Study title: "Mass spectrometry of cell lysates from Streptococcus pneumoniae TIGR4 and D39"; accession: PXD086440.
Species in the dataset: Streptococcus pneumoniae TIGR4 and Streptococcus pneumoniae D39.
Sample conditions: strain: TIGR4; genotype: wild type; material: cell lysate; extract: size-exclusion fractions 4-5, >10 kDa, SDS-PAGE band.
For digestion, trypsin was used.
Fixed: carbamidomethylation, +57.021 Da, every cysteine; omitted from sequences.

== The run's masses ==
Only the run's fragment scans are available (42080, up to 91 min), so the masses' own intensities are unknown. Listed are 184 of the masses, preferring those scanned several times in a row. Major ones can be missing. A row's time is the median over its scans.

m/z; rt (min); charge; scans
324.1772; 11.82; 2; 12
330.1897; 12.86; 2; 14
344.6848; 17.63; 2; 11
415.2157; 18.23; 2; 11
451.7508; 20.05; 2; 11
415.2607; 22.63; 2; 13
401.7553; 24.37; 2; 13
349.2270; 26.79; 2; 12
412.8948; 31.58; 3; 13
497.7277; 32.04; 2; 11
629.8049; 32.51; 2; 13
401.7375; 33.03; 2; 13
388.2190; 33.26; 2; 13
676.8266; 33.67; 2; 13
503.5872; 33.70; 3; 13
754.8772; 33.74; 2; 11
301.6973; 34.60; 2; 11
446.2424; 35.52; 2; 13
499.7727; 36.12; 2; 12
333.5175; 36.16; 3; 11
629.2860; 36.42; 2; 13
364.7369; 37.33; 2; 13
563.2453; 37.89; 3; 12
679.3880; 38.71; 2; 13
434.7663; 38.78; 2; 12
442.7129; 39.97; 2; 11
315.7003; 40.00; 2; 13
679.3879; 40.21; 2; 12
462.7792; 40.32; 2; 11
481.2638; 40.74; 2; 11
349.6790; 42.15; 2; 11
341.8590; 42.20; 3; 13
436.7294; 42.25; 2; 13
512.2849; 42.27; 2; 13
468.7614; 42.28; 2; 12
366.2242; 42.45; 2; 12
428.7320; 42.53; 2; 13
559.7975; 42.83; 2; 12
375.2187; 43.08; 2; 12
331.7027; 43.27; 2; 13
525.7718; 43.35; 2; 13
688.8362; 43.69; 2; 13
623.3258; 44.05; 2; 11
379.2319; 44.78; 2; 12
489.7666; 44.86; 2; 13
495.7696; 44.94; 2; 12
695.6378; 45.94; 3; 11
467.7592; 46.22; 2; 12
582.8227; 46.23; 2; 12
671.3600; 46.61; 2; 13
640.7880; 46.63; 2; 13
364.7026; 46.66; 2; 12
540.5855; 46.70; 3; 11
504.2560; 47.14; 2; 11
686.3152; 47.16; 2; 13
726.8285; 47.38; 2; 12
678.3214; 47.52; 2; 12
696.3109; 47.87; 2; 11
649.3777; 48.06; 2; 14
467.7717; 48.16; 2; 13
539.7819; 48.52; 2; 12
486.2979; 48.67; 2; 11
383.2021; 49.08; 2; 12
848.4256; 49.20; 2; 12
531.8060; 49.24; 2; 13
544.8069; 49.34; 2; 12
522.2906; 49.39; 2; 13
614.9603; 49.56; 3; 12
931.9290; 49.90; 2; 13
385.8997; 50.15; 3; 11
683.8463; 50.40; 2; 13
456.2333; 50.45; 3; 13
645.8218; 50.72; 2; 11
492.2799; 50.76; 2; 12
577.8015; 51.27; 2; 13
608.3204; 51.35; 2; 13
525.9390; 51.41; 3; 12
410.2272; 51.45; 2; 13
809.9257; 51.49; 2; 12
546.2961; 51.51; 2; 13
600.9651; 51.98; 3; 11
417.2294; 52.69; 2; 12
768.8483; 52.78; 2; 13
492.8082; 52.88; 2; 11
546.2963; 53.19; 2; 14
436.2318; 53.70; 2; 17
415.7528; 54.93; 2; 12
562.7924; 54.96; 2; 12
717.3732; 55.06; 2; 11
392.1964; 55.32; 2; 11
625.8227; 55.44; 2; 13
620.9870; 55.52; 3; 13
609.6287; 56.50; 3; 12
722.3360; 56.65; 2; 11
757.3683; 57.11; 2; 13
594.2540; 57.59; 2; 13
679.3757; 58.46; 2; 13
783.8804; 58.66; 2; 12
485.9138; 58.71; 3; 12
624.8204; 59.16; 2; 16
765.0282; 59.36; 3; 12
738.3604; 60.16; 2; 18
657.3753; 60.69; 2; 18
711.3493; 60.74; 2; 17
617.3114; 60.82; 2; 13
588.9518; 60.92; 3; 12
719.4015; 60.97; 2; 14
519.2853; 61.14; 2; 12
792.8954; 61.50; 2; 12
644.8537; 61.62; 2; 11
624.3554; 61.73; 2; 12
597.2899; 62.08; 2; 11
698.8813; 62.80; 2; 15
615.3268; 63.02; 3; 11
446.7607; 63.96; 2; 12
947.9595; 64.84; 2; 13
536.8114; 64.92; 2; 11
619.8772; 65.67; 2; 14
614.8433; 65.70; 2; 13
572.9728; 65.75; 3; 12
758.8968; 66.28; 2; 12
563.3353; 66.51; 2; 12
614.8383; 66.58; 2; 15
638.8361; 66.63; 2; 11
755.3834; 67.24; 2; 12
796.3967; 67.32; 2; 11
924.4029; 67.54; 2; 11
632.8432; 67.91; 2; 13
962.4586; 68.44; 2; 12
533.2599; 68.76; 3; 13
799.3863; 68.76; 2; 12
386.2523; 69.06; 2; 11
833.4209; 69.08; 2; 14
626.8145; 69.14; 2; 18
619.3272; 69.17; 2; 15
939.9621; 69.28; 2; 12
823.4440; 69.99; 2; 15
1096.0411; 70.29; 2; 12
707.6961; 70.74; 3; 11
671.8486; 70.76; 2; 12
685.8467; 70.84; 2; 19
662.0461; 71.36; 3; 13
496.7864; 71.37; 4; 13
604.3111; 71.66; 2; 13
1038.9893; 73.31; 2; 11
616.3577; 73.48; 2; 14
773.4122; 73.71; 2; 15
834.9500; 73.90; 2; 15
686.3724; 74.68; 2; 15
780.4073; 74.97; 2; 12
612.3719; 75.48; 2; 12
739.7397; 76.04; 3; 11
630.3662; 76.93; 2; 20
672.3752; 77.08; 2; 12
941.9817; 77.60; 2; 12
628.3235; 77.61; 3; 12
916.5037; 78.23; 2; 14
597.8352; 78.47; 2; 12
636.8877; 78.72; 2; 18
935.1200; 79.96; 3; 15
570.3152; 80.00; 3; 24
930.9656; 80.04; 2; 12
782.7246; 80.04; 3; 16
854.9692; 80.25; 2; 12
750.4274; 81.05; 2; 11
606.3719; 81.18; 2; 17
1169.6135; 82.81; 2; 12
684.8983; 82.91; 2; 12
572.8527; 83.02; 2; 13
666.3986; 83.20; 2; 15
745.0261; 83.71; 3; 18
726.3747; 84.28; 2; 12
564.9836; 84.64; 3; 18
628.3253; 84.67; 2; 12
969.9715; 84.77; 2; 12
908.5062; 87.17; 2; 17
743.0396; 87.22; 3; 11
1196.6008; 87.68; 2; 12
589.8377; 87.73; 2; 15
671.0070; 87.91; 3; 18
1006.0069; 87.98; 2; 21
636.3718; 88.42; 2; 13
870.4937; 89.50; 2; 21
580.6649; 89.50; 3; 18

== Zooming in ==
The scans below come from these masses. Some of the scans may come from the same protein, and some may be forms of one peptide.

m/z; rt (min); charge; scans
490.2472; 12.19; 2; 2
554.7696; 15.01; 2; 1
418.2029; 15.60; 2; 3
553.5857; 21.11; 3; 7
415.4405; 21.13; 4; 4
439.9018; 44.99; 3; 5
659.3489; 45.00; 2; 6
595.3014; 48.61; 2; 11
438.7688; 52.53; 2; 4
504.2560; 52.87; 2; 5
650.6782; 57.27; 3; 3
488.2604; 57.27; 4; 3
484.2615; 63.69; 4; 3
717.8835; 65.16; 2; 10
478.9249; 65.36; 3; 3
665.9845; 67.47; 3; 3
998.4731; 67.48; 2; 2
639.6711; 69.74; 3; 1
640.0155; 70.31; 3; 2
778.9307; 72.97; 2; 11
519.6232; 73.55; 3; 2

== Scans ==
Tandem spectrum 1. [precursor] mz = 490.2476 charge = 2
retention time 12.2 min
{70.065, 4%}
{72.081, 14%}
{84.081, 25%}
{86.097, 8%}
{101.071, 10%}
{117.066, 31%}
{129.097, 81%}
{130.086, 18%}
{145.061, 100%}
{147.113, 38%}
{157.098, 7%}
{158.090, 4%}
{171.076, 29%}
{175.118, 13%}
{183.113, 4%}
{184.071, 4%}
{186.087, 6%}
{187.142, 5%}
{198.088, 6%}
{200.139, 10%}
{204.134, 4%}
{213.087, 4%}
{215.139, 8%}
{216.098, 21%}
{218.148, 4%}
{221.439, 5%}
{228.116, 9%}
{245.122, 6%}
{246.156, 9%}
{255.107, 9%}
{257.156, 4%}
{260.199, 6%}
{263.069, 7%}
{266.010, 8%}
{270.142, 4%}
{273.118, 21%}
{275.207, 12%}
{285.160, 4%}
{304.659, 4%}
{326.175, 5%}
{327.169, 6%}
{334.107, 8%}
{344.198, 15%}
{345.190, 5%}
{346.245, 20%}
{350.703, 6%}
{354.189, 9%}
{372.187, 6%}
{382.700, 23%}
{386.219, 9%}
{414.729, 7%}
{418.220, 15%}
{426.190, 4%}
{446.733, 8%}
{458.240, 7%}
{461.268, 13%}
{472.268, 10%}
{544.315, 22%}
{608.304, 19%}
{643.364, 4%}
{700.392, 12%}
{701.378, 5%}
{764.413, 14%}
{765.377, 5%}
Best match: SGAGVM[Oxidation]DAKK
Conf.: almost certain
Could also be: n/a
Matched peaks:
ion	m/z
immonium V	72.081
immonium K-NH3	84.081
a_2	117.066
y_1-NH3	130.086
b_2	145.061
y_1	147.113
int GV	157.098
int GAG	186.087
b_3-H2O	198.088
int AK	200.139
b_3	216.098
a_4	245.122
b_4-H2O	255.107
int M[Oxidation]D	263.069
b_4	273.118
y_2	275.207
y_5++	304.659
int M[Oxidation]DA	334.107
y_6-H2O++	345.190
y_3	346.245
y_7-CH4SO++	350.703
y_6++	354.189
b_5	372.187
y_7++	382.700
y_8-CH4SO++	386.219
y_9-CH4SO++	414.729
y_8++	418.220
y_9++	446.733
y_4	461.268
y_5	608.304
y_7-CH4SO	700.392

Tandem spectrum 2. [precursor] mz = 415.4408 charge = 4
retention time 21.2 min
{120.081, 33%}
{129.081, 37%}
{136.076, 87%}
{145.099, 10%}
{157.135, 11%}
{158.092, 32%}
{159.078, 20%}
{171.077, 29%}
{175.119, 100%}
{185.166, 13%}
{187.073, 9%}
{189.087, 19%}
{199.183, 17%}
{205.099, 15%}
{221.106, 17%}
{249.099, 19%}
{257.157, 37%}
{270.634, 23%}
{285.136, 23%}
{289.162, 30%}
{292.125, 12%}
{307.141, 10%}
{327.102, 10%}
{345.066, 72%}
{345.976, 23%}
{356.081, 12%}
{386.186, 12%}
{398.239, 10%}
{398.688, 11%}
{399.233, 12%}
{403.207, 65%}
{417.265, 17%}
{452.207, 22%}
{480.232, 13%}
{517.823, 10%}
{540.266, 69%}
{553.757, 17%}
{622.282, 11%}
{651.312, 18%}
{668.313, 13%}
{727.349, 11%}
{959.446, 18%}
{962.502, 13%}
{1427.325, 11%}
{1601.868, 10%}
Best match: TDAQHFGAYQHNGGR
Conf.: almost certain
Could also be: n/a
Matched peaks:
ion	m/z
immonium F	120.081
immonium Y	136.076
y_1-NH3	158.092
int DA-CO	159.078
y_1	175.119
int DA	187.073
a_2	189.087
int FG	205.099
y_5++	270.634
int HF	285.136
y_3	289.162
y_4	403.207
y_9++	480.232
y_5	540.266
y_10++	553.757
y_11++	622.282
y_6	668.313
y_9	959.446

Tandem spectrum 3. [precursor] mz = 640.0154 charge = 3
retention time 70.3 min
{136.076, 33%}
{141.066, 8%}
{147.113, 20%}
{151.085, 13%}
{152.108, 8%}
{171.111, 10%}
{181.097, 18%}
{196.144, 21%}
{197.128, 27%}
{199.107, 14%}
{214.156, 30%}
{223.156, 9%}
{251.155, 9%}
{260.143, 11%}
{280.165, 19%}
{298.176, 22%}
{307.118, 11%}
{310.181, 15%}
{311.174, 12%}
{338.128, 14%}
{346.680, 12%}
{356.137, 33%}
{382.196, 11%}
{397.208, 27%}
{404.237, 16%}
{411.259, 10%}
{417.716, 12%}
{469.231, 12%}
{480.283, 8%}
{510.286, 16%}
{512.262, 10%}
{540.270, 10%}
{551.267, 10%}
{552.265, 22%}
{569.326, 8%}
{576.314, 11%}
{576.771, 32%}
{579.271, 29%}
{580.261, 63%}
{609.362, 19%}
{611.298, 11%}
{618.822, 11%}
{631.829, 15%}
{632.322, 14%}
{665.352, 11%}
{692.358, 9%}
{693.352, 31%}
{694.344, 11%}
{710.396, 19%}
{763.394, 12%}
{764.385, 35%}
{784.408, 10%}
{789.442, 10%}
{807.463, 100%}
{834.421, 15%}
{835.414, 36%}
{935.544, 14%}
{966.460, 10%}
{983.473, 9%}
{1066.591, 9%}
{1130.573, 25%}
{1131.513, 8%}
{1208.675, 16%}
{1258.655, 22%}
Best match: QLSMHIAAMKPTVLSYK
Conf.: about even
Could also be: QISMHIAAMKPTVLSYK (about even)
These differ only by I and L, which have the same mass.
Matched peaks (top candidate):
ion	m/z
immonium Y	136.076
y_1	147.113
y_3++	199.107
a_2	214.156
int MK	260.143
int PTV-H2O	280.165
int PTV	298.176
y_2	310.181
b_3-H2O	311.174
int SMH-H2O	338.128
b_6-H2O++	346.680
int SMH	356.137
b_7-H2O++	382.196
y_3	397.208
y_7++	404.237
int PTVL	411.259
b_8-H2O++	417.716
y_4	510.286
y_10++	569.326
b_5-H2O	579.271
b_5-NH3	580.261
y_5	609.362
b_6-H2O	692.358
b_6-NH3	693.352
y_6	710.396
b_7-H2O	763.394
b_7-NH3	764.385
y_7-H2O	789.442
y_7	807.463
b_8-H2O	834.421
b_8-NH3	835.414
y_8	935.544
b_9-NH3	966.460
b_9	983.473
y_9	1066.591
y_11	1208.675

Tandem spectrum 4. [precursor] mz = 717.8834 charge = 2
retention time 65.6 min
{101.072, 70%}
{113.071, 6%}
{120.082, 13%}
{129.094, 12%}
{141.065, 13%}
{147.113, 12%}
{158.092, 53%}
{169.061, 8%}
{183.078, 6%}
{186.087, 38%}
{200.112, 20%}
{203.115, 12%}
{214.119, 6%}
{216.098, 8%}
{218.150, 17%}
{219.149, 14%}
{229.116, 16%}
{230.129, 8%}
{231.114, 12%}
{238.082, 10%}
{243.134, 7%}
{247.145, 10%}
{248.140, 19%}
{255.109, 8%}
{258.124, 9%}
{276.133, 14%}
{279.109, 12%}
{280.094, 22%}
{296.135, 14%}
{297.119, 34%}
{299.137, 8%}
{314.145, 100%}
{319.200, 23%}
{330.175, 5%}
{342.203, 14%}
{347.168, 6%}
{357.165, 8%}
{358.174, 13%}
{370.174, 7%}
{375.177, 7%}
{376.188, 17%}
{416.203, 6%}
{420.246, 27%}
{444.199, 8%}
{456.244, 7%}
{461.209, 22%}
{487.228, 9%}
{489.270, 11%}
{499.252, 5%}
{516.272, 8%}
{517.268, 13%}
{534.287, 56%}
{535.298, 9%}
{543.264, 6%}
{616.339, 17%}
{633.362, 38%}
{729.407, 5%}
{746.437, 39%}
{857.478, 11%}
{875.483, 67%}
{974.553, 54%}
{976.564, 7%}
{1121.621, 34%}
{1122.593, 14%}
Best match: NAQFVELVNTTAK
Conf.: almost certain
Could also be: n/a
Matched peaks:
ion	m/z
immonium Q	101.072
immonium F	120.082
y_1	147.113
a_2	158.092
b_2-NH3	169.061
b_2	186.087
int VN	214.119
int NT	216.098
y_2	218.150
int FV-CO	219.149
int EL	243.134
int FV	247.145
int QF-CO	248.140
int QF	276.133
b_3-H2O	296.135
b_3-NH3	297.119
b_3	314.145
y_3	319.200
int VEL	342.203
int FVE-H2O	358.174
int FVE	376.188
y_4	420.246
int ELVN	456.244
b_4	461.209
int FVEL	489.270
y_5-H2O	516.272
y_5-NH3	517.268
y_5	534.287
b_5-NH3	543.264
y_6-NH3	616.339
y_6	633.362
y_7-NH3	729.407
y_7	746.437
y_8-H2O	857.478
y_8	875.483
y_9	974.553
y_10	1121.621

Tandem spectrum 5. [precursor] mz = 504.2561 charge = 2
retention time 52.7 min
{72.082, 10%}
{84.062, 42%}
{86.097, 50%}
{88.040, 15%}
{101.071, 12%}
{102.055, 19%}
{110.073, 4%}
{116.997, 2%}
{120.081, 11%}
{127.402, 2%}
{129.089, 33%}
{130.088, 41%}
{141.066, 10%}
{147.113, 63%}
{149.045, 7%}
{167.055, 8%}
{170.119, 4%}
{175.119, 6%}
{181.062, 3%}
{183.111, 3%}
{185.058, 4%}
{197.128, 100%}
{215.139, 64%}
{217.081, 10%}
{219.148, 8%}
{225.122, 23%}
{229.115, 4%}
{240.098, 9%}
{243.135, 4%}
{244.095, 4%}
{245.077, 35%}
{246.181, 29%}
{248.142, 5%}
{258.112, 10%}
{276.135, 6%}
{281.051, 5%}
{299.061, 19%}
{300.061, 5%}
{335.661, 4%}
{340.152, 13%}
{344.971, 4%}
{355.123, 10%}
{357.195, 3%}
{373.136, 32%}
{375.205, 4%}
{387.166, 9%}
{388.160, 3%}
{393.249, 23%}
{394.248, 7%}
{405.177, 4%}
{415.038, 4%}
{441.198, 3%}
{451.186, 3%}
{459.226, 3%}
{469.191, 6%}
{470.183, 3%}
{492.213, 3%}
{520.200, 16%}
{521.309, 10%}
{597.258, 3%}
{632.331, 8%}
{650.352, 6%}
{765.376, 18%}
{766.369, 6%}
Best match: ELDEQFVK
Conf.: almost certain
Could also be: n/a
Matched peaks:
ion	m/z
immonium V	72.082
immonium L/I	86.097
immonium D	88.040
immonium Q	101.071
a_1	102.055
immonium F	120.081
y_1-NH3	130.088
y_1	147.113
a_2	215.139
int DE-CO	217.081
b_2-H2O	225.122
b_2	243.135
int DE	245.077
y_2	246.181
int QF-CO	248.142
int QF	276.135
b_3-H2O	340.152
int DEQ-H2O	355.123
int DEQ	373.136
int QFV	375.205
int EQF-H2O	387.166
y_3	393.249
int EQF	405.177
b_4-H2O	469.191
int DEQF	520.200
y_4	521.309
y_5	650.352
y_6	765.376

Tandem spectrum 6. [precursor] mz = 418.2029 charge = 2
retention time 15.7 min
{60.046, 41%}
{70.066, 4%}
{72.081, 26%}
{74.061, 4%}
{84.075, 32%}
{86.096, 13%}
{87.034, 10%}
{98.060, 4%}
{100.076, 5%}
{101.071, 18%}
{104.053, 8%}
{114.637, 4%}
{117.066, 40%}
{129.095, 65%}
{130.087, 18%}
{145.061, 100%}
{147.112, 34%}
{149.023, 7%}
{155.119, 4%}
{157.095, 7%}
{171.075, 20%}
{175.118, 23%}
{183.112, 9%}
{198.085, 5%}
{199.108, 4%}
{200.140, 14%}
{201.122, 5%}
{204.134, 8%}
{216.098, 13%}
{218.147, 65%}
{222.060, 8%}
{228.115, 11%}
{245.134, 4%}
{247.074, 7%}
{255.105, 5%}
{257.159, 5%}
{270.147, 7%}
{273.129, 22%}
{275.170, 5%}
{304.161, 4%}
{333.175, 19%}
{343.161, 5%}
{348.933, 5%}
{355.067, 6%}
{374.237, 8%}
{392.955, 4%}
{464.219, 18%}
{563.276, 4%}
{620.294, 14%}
Against scan 1, this peptide measures about 144.09 Da lighter. Recurring here: that scan's b_2, b_3 and y_1. Shifted by that mass: that scan's y_5 to 464.219 (y_4 here).
Best match: SGAGVMDAK
Conf.: almost certain
Could also be: n/a
Matched peaks:
ion	m/z
immonium V	72.081
immonium M	104.053
a_2	117.066
y_1-NH3	130.087
b_2	145.061
y_1	147.112
int GV	157.095
b_3-H2O	198.085
y_2-H2O	200.140
y_2-NH3	201.122
b_3	216.098
y_2	218.147
int MD	247.074
b_4-H2O	255.105
y_3	333.175
y_4	464.219
y_5	563.276

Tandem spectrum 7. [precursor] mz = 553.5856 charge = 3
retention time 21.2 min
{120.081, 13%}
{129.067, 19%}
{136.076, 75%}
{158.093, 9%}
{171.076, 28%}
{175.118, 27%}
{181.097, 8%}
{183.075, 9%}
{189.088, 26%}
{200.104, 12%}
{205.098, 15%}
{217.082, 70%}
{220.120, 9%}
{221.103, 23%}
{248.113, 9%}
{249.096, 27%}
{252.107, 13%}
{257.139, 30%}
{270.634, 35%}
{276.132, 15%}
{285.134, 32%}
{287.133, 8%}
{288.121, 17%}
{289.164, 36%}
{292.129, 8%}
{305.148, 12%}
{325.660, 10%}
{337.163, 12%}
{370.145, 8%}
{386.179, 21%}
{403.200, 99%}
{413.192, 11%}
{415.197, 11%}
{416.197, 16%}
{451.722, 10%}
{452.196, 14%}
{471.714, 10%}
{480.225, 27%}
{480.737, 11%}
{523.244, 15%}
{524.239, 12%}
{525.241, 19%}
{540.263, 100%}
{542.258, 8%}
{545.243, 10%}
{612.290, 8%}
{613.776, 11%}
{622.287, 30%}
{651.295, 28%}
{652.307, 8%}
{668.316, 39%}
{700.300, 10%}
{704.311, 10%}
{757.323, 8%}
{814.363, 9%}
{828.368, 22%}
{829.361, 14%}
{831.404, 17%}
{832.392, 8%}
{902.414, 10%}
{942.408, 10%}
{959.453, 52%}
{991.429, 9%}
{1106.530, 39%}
Same neutral mass as scan 2, at another charge and at about the same time. Recurring here: that scan's y_3, y_4, y_5, y_5++, y_6, y_9, y_9++ and y_11++.
Best match: TDAQHFGAYQHNGGR
Conf.: almost certain
Could also be: n/a
Matched peaks:
ion	m/z
immonium F	120.081
int GA	129.067
immonium Y	136.076
y_1-NH3	158.093
y_1	175.118
a_2	189.088
int AQ	200.104
int FG	205.098
b_2	217.082
int HN	252.107
int HF-CO	257.139
y_5++	270.634
int FGA	276.132
int HF	285.134
b_3	288.121
y_3	289.164
int YQ	292.129
int AQH	337.163
y_4-NH3	386.179
y_4	403.200
int QHF	413.192
y_7++	416.197
y_8++	451.722
y_9-NH3++	471.714
y_9++	480.225
y_5-NH3	523.244
y_5	540.263
y_10-NH3++	545.243
y_11-NH3++	613.776
y_11++	622.287
y_6-NH3	651.295
y_6	668.316
b_6	700.300
b_7	757.323
y_7-NH3	814.363
b_8	828.368
y_8	902.414
y_9-NH3	942.408
y_9	959.453
b_9	991.429
y_10	1106.530

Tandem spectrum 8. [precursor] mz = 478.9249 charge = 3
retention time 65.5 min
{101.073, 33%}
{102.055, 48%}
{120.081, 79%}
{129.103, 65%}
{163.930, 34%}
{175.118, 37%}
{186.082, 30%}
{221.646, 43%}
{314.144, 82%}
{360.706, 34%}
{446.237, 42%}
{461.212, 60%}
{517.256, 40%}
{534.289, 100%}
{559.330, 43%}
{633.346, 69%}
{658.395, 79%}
The same neutral mass as scan 4, at another charge and at about the same time. The peaks in common include that scan's b_3, b_4, y_5 and y_6.
Best match: NAQFVELVNTTAK
Conf.: highly likely
Could also be: n/a
Matched peaks:
ion	m/z
immonium Q	101.073
immonium E	102.055
immonium F	120.081
y_1-H2O	129.103
b_3	314.144
int AQFV	446.237
b_4	461.212
y_5-NH3	517.256
y_5	534.289
y_6	633.346

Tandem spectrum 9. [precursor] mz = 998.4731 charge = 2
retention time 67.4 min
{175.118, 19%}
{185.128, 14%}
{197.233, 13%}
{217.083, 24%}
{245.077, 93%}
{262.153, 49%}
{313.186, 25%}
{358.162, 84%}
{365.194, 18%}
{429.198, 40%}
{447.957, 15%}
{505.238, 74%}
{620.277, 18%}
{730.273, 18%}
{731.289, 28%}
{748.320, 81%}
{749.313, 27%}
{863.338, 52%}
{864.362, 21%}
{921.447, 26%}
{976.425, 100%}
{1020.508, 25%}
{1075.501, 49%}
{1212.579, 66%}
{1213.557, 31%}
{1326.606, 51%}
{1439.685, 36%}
Best match: DELAQLNHVIDQDNESR
Conf.: almost certain
Could also be: n/a
Matched peaks:
ion	m/z
y_1	175.118
int LA	185.128
a_2	217.083
b_2	245.077
y_2	262.153
int LAQ	313.186
b_3	358.162
int LNH	365.194
b_4	429.198
y_4	505.238
y_6-NH3	731.289
y_6	748.320
y_7	863.338
b_8	921.447
y_8	976.425
b_9	1020.508
y_9	1075.501
y_10	1212.579
y_11	1326.606
y_12	1439.685

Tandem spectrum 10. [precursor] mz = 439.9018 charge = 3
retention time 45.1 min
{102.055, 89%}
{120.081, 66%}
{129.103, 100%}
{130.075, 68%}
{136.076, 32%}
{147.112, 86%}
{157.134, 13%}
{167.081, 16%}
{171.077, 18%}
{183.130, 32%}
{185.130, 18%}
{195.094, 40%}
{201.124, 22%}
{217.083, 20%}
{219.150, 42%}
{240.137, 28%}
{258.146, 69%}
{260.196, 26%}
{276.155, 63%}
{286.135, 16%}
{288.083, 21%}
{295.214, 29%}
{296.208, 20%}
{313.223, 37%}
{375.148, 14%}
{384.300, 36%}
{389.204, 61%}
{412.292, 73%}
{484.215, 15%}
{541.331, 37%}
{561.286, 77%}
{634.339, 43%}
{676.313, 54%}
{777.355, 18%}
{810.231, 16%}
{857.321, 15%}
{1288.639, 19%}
Best match: KALVETDGDIEK
Conf.: almost certain
Could also be: n/a
Matched peaks:
ion	m/z
immonium E	102.055
y_1-H2O	129.103
y_1	147.112
y_2-H2O	258.146
y_2	276.155
int DGD	288.083
b_3-H2O	295.214
b_3	313.223
b_4	412.292
b_5	541.331
y_5	561.286
y_6	676.313
y_7	777.355

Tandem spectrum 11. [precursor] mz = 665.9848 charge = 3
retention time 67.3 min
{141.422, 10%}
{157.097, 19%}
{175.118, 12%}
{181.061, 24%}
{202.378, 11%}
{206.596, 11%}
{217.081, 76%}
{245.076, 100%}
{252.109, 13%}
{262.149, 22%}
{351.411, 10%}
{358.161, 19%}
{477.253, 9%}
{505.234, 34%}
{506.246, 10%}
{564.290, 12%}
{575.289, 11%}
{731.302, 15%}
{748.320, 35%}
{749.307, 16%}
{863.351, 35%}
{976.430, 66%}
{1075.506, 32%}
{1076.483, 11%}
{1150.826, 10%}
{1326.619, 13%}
The same neutral mass as scan 9, in a different charge state and at about the same time. Shared peaks include scan 9's y_1, y_2, y_4, y_6, y_7, y_8, y_9 and y_11.
Best match: DELAQLNHVIDQDNESR
Conf.: almost certain
Could also be: n/a
Matched peaks:
ion	m/z
y_1	175.118
a_2	217.081
b_2	245.076
int NH	252.109
y_2	262.149
b_3	358.161
y_4	505.234
y_6-NH3	731.302
y_6	748.320
y_7	863.351
y_8	976.430
y_9	1075.506
y_11	1326.619

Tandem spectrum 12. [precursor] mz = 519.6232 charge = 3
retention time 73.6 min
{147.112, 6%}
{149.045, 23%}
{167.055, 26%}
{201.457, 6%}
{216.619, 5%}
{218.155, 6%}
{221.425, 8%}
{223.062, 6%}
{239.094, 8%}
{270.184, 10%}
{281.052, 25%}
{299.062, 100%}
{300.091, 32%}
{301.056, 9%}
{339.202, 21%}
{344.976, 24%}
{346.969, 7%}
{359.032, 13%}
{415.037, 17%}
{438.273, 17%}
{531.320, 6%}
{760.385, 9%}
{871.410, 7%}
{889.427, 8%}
Best match: IGVISVVEGGDEALAK
Conf.: highly likely
Could also be: n/a
Matched peaks:
ion	m/z
y_1	147.112
b_3	270.184
y_5	531.320
y_8	760.385
y_9-H2O	871.410
y_9	889.427

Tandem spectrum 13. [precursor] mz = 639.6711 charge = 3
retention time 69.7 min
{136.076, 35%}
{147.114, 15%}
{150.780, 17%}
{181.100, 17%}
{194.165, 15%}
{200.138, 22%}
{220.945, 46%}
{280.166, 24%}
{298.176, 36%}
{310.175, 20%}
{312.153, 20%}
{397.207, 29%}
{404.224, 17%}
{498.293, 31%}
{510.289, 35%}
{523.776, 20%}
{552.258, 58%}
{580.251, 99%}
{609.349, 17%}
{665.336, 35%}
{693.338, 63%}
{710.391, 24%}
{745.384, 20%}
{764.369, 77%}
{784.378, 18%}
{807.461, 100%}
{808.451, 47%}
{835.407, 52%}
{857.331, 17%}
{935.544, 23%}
Best match: [Gln->pyro-Glu]-QLSMHIAAM[Oxidation]KPTVLSYK
Conf.: about even
Could also be: [Gln->pyro-Glu]-QISMHIAAM[Oxidation]KPTVLSYK (about even)
These differ only by I and L, which have the same mass.
Matched peaks (top candidate):
ion	m/z
immonium Y	136.076
y_1	147.114
int PTV-H2O	280.166
int PTV	298.176
y_2	310.175
b_3	312.153
y_3	397.207
y_7++	404.224
y_4	510.289
a_5	552.258
b_5	580.251
y_5	609.349
a_6	665.336
b_6	693.338
y_6	710.391
b_7	764.369
y_7	807.461
b_8	835.407
y_8	935.544

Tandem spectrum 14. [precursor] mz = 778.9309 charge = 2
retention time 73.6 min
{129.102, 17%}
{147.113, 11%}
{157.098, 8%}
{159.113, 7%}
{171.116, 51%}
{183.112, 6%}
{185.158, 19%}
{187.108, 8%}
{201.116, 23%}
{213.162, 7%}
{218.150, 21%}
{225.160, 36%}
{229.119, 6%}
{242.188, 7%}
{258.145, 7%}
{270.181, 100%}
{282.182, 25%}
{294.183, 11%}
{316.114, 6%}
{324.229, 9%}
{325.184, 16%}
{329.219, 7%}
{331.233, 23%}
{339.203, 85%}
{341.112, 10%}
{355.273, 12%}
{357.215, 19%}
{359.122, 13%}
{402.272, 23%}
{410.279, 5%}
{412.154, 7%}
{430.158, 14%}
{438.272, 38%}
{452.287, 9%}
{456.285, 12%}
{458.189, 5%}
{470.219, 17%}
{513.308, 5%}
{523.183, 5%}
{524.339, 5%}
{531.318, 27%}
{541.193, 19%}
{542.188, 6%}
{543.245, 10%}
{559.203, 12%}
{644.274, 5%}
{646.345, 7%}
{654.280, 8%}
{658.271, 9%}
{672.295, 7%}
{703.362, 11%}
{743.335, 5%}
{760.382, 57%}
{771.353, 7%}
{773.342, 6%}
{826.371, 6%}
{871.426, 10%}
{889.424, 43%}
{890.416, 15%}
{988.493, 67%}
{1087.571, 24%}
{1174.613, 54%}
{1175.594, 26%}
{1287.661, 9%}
Same neutral mass as scan 12, at another charge and at about the same time. The peaks in common include that scan's b_3, y_1, y_5, y_8 and y_9.
Best match: IGVISVVEGGDEALAK
Conf.: almost certain
Could also be: n/a
Matched peaks:
ion	m/z
y_1-H2O	129.102
y_1	147.113
int GV	157.098
int SV-CO	159.113
b_2	171.116
int SV	187.108
y_2	218.150
int VE	229.119
a_3	242.188
b_3	270.181
int DEA	316.114
y_3	331.233
int GVIS	357.215
int EGGD	359.122
y_4	402.272
b_5-H2O	452.287
y_5-H2O	513.308
y_5	531.318
y_6	646.345
y_7	703.362
y_8	760.382
y_9-H2O	871.426
y_9	889.424
y_10	988.493
y_11	1087.571
y_12	1174.613
y_13	1287.661

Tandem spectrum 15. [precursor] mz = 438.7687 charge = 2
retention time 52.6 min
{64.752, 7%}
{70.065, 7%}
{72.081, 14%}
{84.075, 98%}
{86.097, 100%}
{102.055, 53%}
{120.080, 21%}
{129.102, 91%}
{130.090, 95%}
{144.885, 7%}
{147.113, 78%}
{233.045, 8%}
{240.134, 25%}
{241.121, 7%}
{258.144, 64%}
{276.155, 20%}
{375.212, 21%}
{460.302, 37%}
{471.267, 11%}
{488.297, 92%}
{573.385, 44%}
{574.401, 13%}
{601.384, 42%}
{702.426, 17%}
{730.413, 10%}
Best match: RFALIEK
Conf.: almost certain
Could also be: n/a
Matched peaks:
ion	m/z
immonium L/I	86.097
immonium E	102.055
immonium F	120.080
y_1-H2O	129.102
y_1	147.113
y_2-H2O	258.144
y_2	276.155
b_3	375.212
a_4	460.302
b_4-NH3	471.267
b_4	488.297
a_5	573.385
b_5	601.384
y_6-H2O	702.426
b_6	730.413

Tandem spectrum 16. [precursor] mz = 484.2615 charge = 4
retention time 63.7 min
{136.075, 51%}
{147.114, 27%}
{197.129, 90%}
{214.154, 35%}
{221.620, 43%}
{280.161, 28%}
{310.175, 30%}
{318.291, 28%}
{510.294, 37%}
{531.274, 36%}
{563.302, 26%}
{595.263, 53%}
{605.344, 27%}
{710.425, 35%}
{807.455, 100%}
Best match: QLSM[Oxidation]HIAAMKPTVLSYK
Conf.: about even
Could also be: QISM[Oxidation]HIAAMKPTVLSYK (about even); QLSMHIAAM[Oxidation]KPTVLSYK (less likely)
Matched peaks (top candidate):
ion	m/z
immonium Y	136.075
y_1	147.114
a_2	214.154
y_2	310.175
y_4	510.294
b_5-H2O	595.263
y_7	807.455

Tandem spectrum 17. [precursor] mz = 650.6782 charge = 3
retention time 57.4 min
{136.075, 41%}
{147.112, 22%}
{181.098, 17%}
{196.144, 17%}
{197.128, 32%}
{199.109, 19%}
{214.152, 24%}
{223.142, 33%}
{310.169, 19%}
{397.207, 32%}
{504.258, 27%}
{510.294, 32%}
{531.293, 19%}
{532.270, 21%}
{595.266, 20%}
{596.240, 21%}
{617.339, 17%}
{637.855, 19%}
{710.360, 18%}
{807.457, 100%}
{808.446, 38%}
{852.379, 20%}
Best match: QLSM[Oxidation]HIAAM[Oxidation]KPTVLSYK
Conf.: about even
Could also be: QISM[Oxidation]HIAAM[Oxidation]KPTVLSYK (about even)
These differ only by I and L, which have the same mass.
Matched peaks (top candidate):
ion	m/z
immonium Y	136.075
y_1	147.112
y_3++	199.109
a_2	214.152
y_3	397.207
y_4	510.294
b_5-H2O	595.266
b_5-NH3	596.240
y_7	807.457

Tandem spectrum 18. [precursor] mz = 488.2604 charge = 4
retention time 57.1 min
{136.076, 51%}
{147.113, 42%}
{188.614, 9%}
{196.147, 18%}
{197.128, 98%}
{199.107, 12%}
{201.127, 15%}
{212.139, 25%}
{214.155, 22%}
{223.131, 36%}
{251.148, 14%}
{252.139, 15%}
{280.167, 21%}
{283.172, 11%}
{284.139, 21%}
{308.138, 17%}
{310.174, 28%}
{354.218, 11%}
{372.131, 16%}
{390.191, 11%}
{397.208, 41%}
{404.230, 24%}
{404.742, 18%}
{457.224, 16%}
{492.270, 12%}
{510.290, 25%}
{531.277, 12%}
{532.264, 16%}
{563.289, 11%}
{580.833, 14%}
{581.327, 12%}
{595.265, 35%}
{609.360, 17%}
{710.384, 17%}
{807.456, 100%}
Best match: QLSM[Oxidation]HIAAM[Oxidation]KPTVLSYK
Conf.: about even
Could also be: QISM[Oxidation]HIAAM[Oxidation]KPTVLSYK (about even)
These differ only by I and L, which have the same mass.
Matched peaks (top candidate):
ion	m/z
immonium Y	136.076
y_1	147.113
y_3++	199.107
a_2	214.155
int HI	251.148
y_2	310.174
int SM[Oxidation]H	372.131
b_7-H2O++	390.191
y_3	397.208
y_7++	404.230
y_13+++	492.270
y_4	510.290
b_10-H2O++	563.289
b_5-H2O	595.265
y_5	609.360
y_7	807.456

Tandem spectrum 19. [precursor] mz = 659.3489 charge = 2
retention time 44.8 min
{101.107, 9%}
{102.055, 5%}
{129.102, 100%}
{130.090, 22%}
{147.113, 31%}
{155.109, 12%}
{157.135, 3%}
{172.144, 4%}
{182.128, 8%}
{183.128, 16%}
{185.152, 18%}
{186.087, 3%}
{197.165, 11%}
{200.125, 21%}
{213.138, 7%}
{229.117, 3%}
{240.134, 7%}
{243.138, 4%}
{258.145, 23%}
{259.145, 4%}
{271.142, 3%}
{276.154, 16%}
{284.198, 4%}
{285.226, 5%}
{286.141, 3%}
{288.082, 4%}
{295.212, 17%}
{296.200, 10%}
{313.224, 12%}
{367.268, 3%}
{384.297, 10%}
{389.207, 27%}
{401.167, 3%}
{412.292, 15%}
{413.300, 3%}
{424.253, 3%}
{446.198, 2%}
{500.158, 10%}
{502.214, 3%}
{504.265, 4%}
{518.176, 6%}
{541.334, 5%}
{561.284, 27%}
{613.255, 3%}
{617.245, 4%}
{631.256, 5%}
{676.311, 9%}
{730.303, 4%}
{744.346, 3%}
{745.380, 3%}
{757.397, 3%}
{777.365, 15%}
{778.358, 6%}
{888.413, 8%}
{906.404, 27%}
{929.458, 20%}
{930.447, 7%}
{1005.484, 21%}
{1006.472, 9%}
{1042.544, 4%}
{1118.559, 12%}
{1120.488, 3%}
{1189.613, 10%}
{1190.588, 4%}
The same neutral mass as scan 10, at another charge and at about the same time. Recurring here: scan 10's b_3, b_4, b_5, y_1, y_2, y_5, y_6 and y_7.
Best match: KALVETDGDIEK
Conf.: almost certain
Could also be: n/a
Matched peaks:
ion	m/z
a_1	101.107
immonium E	102.055
y_1-H2O	129.102
y_1	147.113
a_2	172.144
b_2-H2O	182.128
int VE	229.117
y_2-H2O	258.145
y_2	276.154
int ALV	284.198
a_3	285.226
int GDI	286.141
int DGD	288.082
b_3-H2O	295.212
b_3-NH3	296.200
b_3	313.224
a_4	384.297
int DGDI	401.167
b_4	412.292
y_4	504.265
b_5	541.334
y_5	561.284
y_6	676.311
b_7	757.397
y_7	777.365
y_8	906.404
b_9	929.458
y_9	1005.484
b_10	1042.544
y_10	1118.559
y_11	1189.613

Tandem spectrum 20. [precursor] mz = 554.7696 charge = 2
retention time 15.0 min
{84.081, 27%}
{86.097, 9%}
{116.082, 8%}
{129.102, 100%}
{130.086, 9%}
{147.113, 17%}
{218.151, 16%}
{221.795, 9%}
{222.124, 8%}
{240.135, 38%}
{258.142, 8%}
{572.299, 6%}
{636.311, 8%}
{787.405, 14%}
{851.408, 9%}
Best match: EKSGAGVM[Oxidation]DAK
Conf.: highly likely
Could also be: n/a
Matched peaks:
ion	m/z
immonium K-NH3	84.081
y_1-H2O	129.102
y_1-NH3	130.086
y_1	147.113
y_2	218.151
b_2-H2O	240.135
b_2	258.142
y_6	636.311
y_9-CH4SO	787.405
y_9	851.408

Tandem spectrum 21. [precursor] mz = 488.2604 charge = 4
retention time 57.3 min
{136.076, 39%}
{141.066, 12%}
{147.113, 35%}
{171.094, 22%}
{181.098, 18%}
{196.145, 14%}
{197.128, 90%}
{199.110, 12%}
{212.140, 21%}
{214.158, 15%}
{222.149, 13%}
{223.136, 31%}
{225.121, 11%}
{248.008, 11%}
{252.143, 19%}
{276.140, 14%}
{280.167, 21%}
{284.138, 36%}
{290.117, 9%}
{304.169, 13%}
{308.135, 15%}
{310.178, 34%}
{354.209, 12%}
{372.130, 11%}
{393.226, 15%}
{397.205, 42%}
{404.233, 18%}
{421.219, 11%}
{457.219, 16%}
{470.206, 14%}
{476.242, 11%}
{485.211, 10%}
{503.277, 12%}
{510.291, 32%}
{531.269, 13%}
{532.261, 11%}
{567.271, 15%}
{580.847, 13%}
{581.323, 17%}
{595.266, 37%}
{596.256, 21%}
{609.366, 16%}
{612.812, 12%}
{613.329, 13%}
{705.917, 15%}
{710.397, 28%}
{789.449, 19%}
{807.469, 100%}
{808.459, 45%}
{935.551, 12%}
Best match: QLSM[Oxidation]HIAAM[Oxidation]KPTVLSYK
Conf.: about even
Could also be: QISM[Oxidation]HIAAM[Oxidation]KPTVLSYK (about even)
These differ only by I and L, which have the same mass.
Matched peaks (top candidate):
ion	m/z
immonium Y	136.076
y_1	147.113
y_3++	199.110
a_2	214.158
b_2-NH3	225.121
int M[Oxidation]K	276.140
int AAM[Oxidation]	290.117
y_2	310.178
int HIAA	393.226
y_3	397.205
y_7++	404.233
y_4	510.291
b_5-H2O	595.266
b_5-NH3	596.256
y_5	609.366
y_6	710.397
y_7-H2O	789.449
y_7	807.469
y_8	935.551

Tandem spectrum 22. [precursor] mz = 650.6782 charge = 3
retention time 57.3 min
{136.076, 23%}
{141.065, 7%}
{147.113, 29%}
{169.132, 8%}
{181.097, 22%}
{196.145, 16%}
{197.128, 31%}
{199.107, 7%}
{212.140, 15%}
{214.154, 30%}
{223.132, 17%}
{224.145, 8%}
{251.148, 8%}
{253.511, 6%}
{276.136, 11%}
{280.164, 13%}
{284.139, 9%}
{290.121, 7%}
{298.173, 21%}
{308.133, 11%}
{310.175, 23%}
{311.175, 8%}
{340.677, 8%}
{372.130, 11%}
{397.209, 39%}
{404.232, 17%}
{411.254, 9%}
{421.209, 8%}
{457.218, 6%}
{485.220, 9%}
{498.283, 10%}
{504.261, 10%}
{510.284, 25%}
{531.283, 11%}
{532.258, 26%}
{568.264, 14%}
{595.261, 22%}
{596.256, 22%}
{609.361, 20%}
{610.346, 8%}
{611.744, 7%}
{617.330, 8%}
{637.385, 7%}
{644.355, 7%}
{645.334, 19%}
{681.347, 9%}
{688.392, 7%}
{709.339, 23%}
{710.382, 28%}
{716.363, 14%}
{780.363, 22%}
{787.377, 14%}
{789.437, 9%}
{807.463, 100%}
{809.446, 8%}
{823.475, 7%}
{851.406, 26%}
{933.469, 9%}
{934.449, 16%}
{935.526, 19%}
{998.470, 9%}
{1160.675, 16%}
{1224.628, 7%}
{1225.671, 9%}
Best match: QLSM[Oxidation]HIAAM[Oxidation]KPTVLSYK
Conf.: about even
Could also be: QISM[Oxidation]HIAAM[Oxidation]KPTVLSYK (about even)
These differ only by I and L, which have the same mass.
Matched peaks (top candidate):
ion	m/z
immonium Y	136.076
y_1	147.113
y_3++	199.107
a_2	214.154
int HI	251.148
int M[Oxidation]K	276.136
int PTV-H2O	280.164
int PTV	298.173
y_2	310.175
b_3-H2O	311.175
y_3	397.209
y_7++	404.232
int LSM[Oxidation]H	485.220
y_4	510.284
b_5-H2O	595.261
b_5-NH3	596.256
y_5	609.361
b_6-NH3	709.339
b_7-NH3	780.363
y_7-H2O	789.437
y_7	807.463
b_8-NH3	851.406

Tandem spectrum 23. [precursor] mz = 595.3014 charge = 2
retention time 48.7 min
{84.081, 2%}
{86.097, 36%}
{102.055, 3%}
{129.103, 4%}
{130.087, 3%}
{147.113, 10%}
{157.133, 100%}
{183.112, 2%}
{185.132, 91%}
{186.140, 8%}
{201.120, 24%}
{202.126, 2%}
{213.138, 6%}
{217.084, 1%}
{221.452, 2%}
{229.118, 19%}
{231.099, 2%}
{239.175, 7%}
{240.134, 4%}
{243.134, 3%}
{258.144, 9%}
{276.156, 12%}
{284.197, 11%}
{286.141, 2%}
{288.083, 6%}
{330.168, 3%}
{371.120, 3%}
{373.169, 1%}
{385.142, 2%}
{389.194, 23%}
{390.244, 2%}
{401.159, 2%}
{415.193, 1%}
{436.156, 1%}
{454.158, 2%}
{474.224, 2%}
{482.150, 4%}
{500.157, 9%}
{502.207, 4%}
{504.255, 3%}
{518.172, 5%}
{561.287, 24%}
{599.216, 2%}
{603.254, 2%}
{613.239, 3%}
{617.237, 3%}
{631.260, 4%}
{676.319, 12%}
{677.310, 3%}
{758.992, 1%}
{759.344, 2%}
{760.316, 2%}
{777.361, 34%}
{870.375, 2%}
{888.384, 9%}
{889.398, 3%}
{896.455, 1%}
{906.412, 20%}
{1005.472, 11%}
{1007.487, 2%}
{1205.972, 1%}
Against scan 19, this peptide measures about 128.10 Da lighter. Recurring here: scan 19's y_1, y_2, y_5, y_6, y_7, y_8 and y_9. Moved by the same mass: that scan's b_4 to 284.197 (b_3 here).
Best match: ALVETDGDIEK
Conf.: almost certain
Could also be: n/a
Matched peaks:
ion	m/z
immonium K-NH3	84.081
immonium L/I	86.097
immonium E	102.055
y_1-H2O	129.103
y_1-NH3	130.087
y_1	147.113
a_2	157.133
int TD	217.084
int VE	229.118
int ET	231.099
int IE	243.134
y_2-H2O	258.144
y_2	276.156
b_3	284.197
int GDI	286.141
int DGD	288.083
int VET	330.168
y_5	561.287
y_6	676.319
y_7-H2O	759.344
y_7	777.361
y_8-H2O	888.384
y_8	906.412
y_9	1005.472

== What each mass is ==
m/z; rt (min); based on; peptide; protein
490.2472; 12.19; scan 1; SGAGVM[Oxidation]DAKK; tsf
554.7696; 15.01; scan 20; EKSGAGVM[Oxidation]DAK; tsf
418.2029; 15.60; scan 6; SGAGVMDAK; tsf
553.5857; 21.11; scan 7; TDAQHFGAYQHNGGR; tsf
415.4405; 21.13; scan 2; TDAQHFGAYQHNGGR; tsf
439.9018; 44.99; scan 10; KALVETDGDIEK; tsf
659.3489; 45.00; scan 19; KALVETDGDIEK; tsf
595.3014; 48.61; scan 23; ALVETDGDIEK; tsf
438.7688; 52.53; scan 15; RFALIEK; tsf
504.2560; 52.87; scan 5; ELDEQFVK; tsf
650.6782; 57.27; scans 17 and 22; QLSM[Oxidation]HIAAM[Oxidation]KPTVLSYK (I or L uncertain); tsf
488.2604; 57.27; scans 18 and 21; QLSM[Oxidation]HIAAM[Oxidation]KPTVLSYK (I or L uncertain); tsf
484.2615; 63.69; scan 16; QLSM[Oxidation]HIAAMKPTVLSYK (site uncertain); tsf
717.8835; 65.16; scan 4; NAQFVELVNTTAK; tsf
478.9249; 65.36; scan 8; NAQFVELVNTTAK; tsf
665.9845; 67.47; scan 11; DELAQLNHVIDQDNESR; tsf
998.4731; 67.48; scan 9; DELAQLNHVIDQDNESR; tsf
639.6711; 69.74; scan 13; [Gln->pyro-Glu]-QLSMHIAAM[Oxidation]KPTVLSYK (I or L uncertain); tsf
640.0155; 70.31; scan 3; QLSMHIAAMKPTVLSYK (I or L uncertain); tsf
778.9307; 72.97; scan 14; IGVISVVEGGDEALAK; tsf
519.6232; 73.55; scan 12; IGVISVVEGGDEALAK; tsf

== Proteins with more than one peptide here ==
- Scans 1, 2, 3, 4, 5, 6, 7, 8, 9, 10, 11, 12, 13, 14, 15, 16, 17, 18, 19, 20, 21, 22 and 23: 12 peptides of Elongation factor Ts (tsf, Q04HW4). These scans cover residues 14-36, 86-98 and 141-220 of its 346 residues.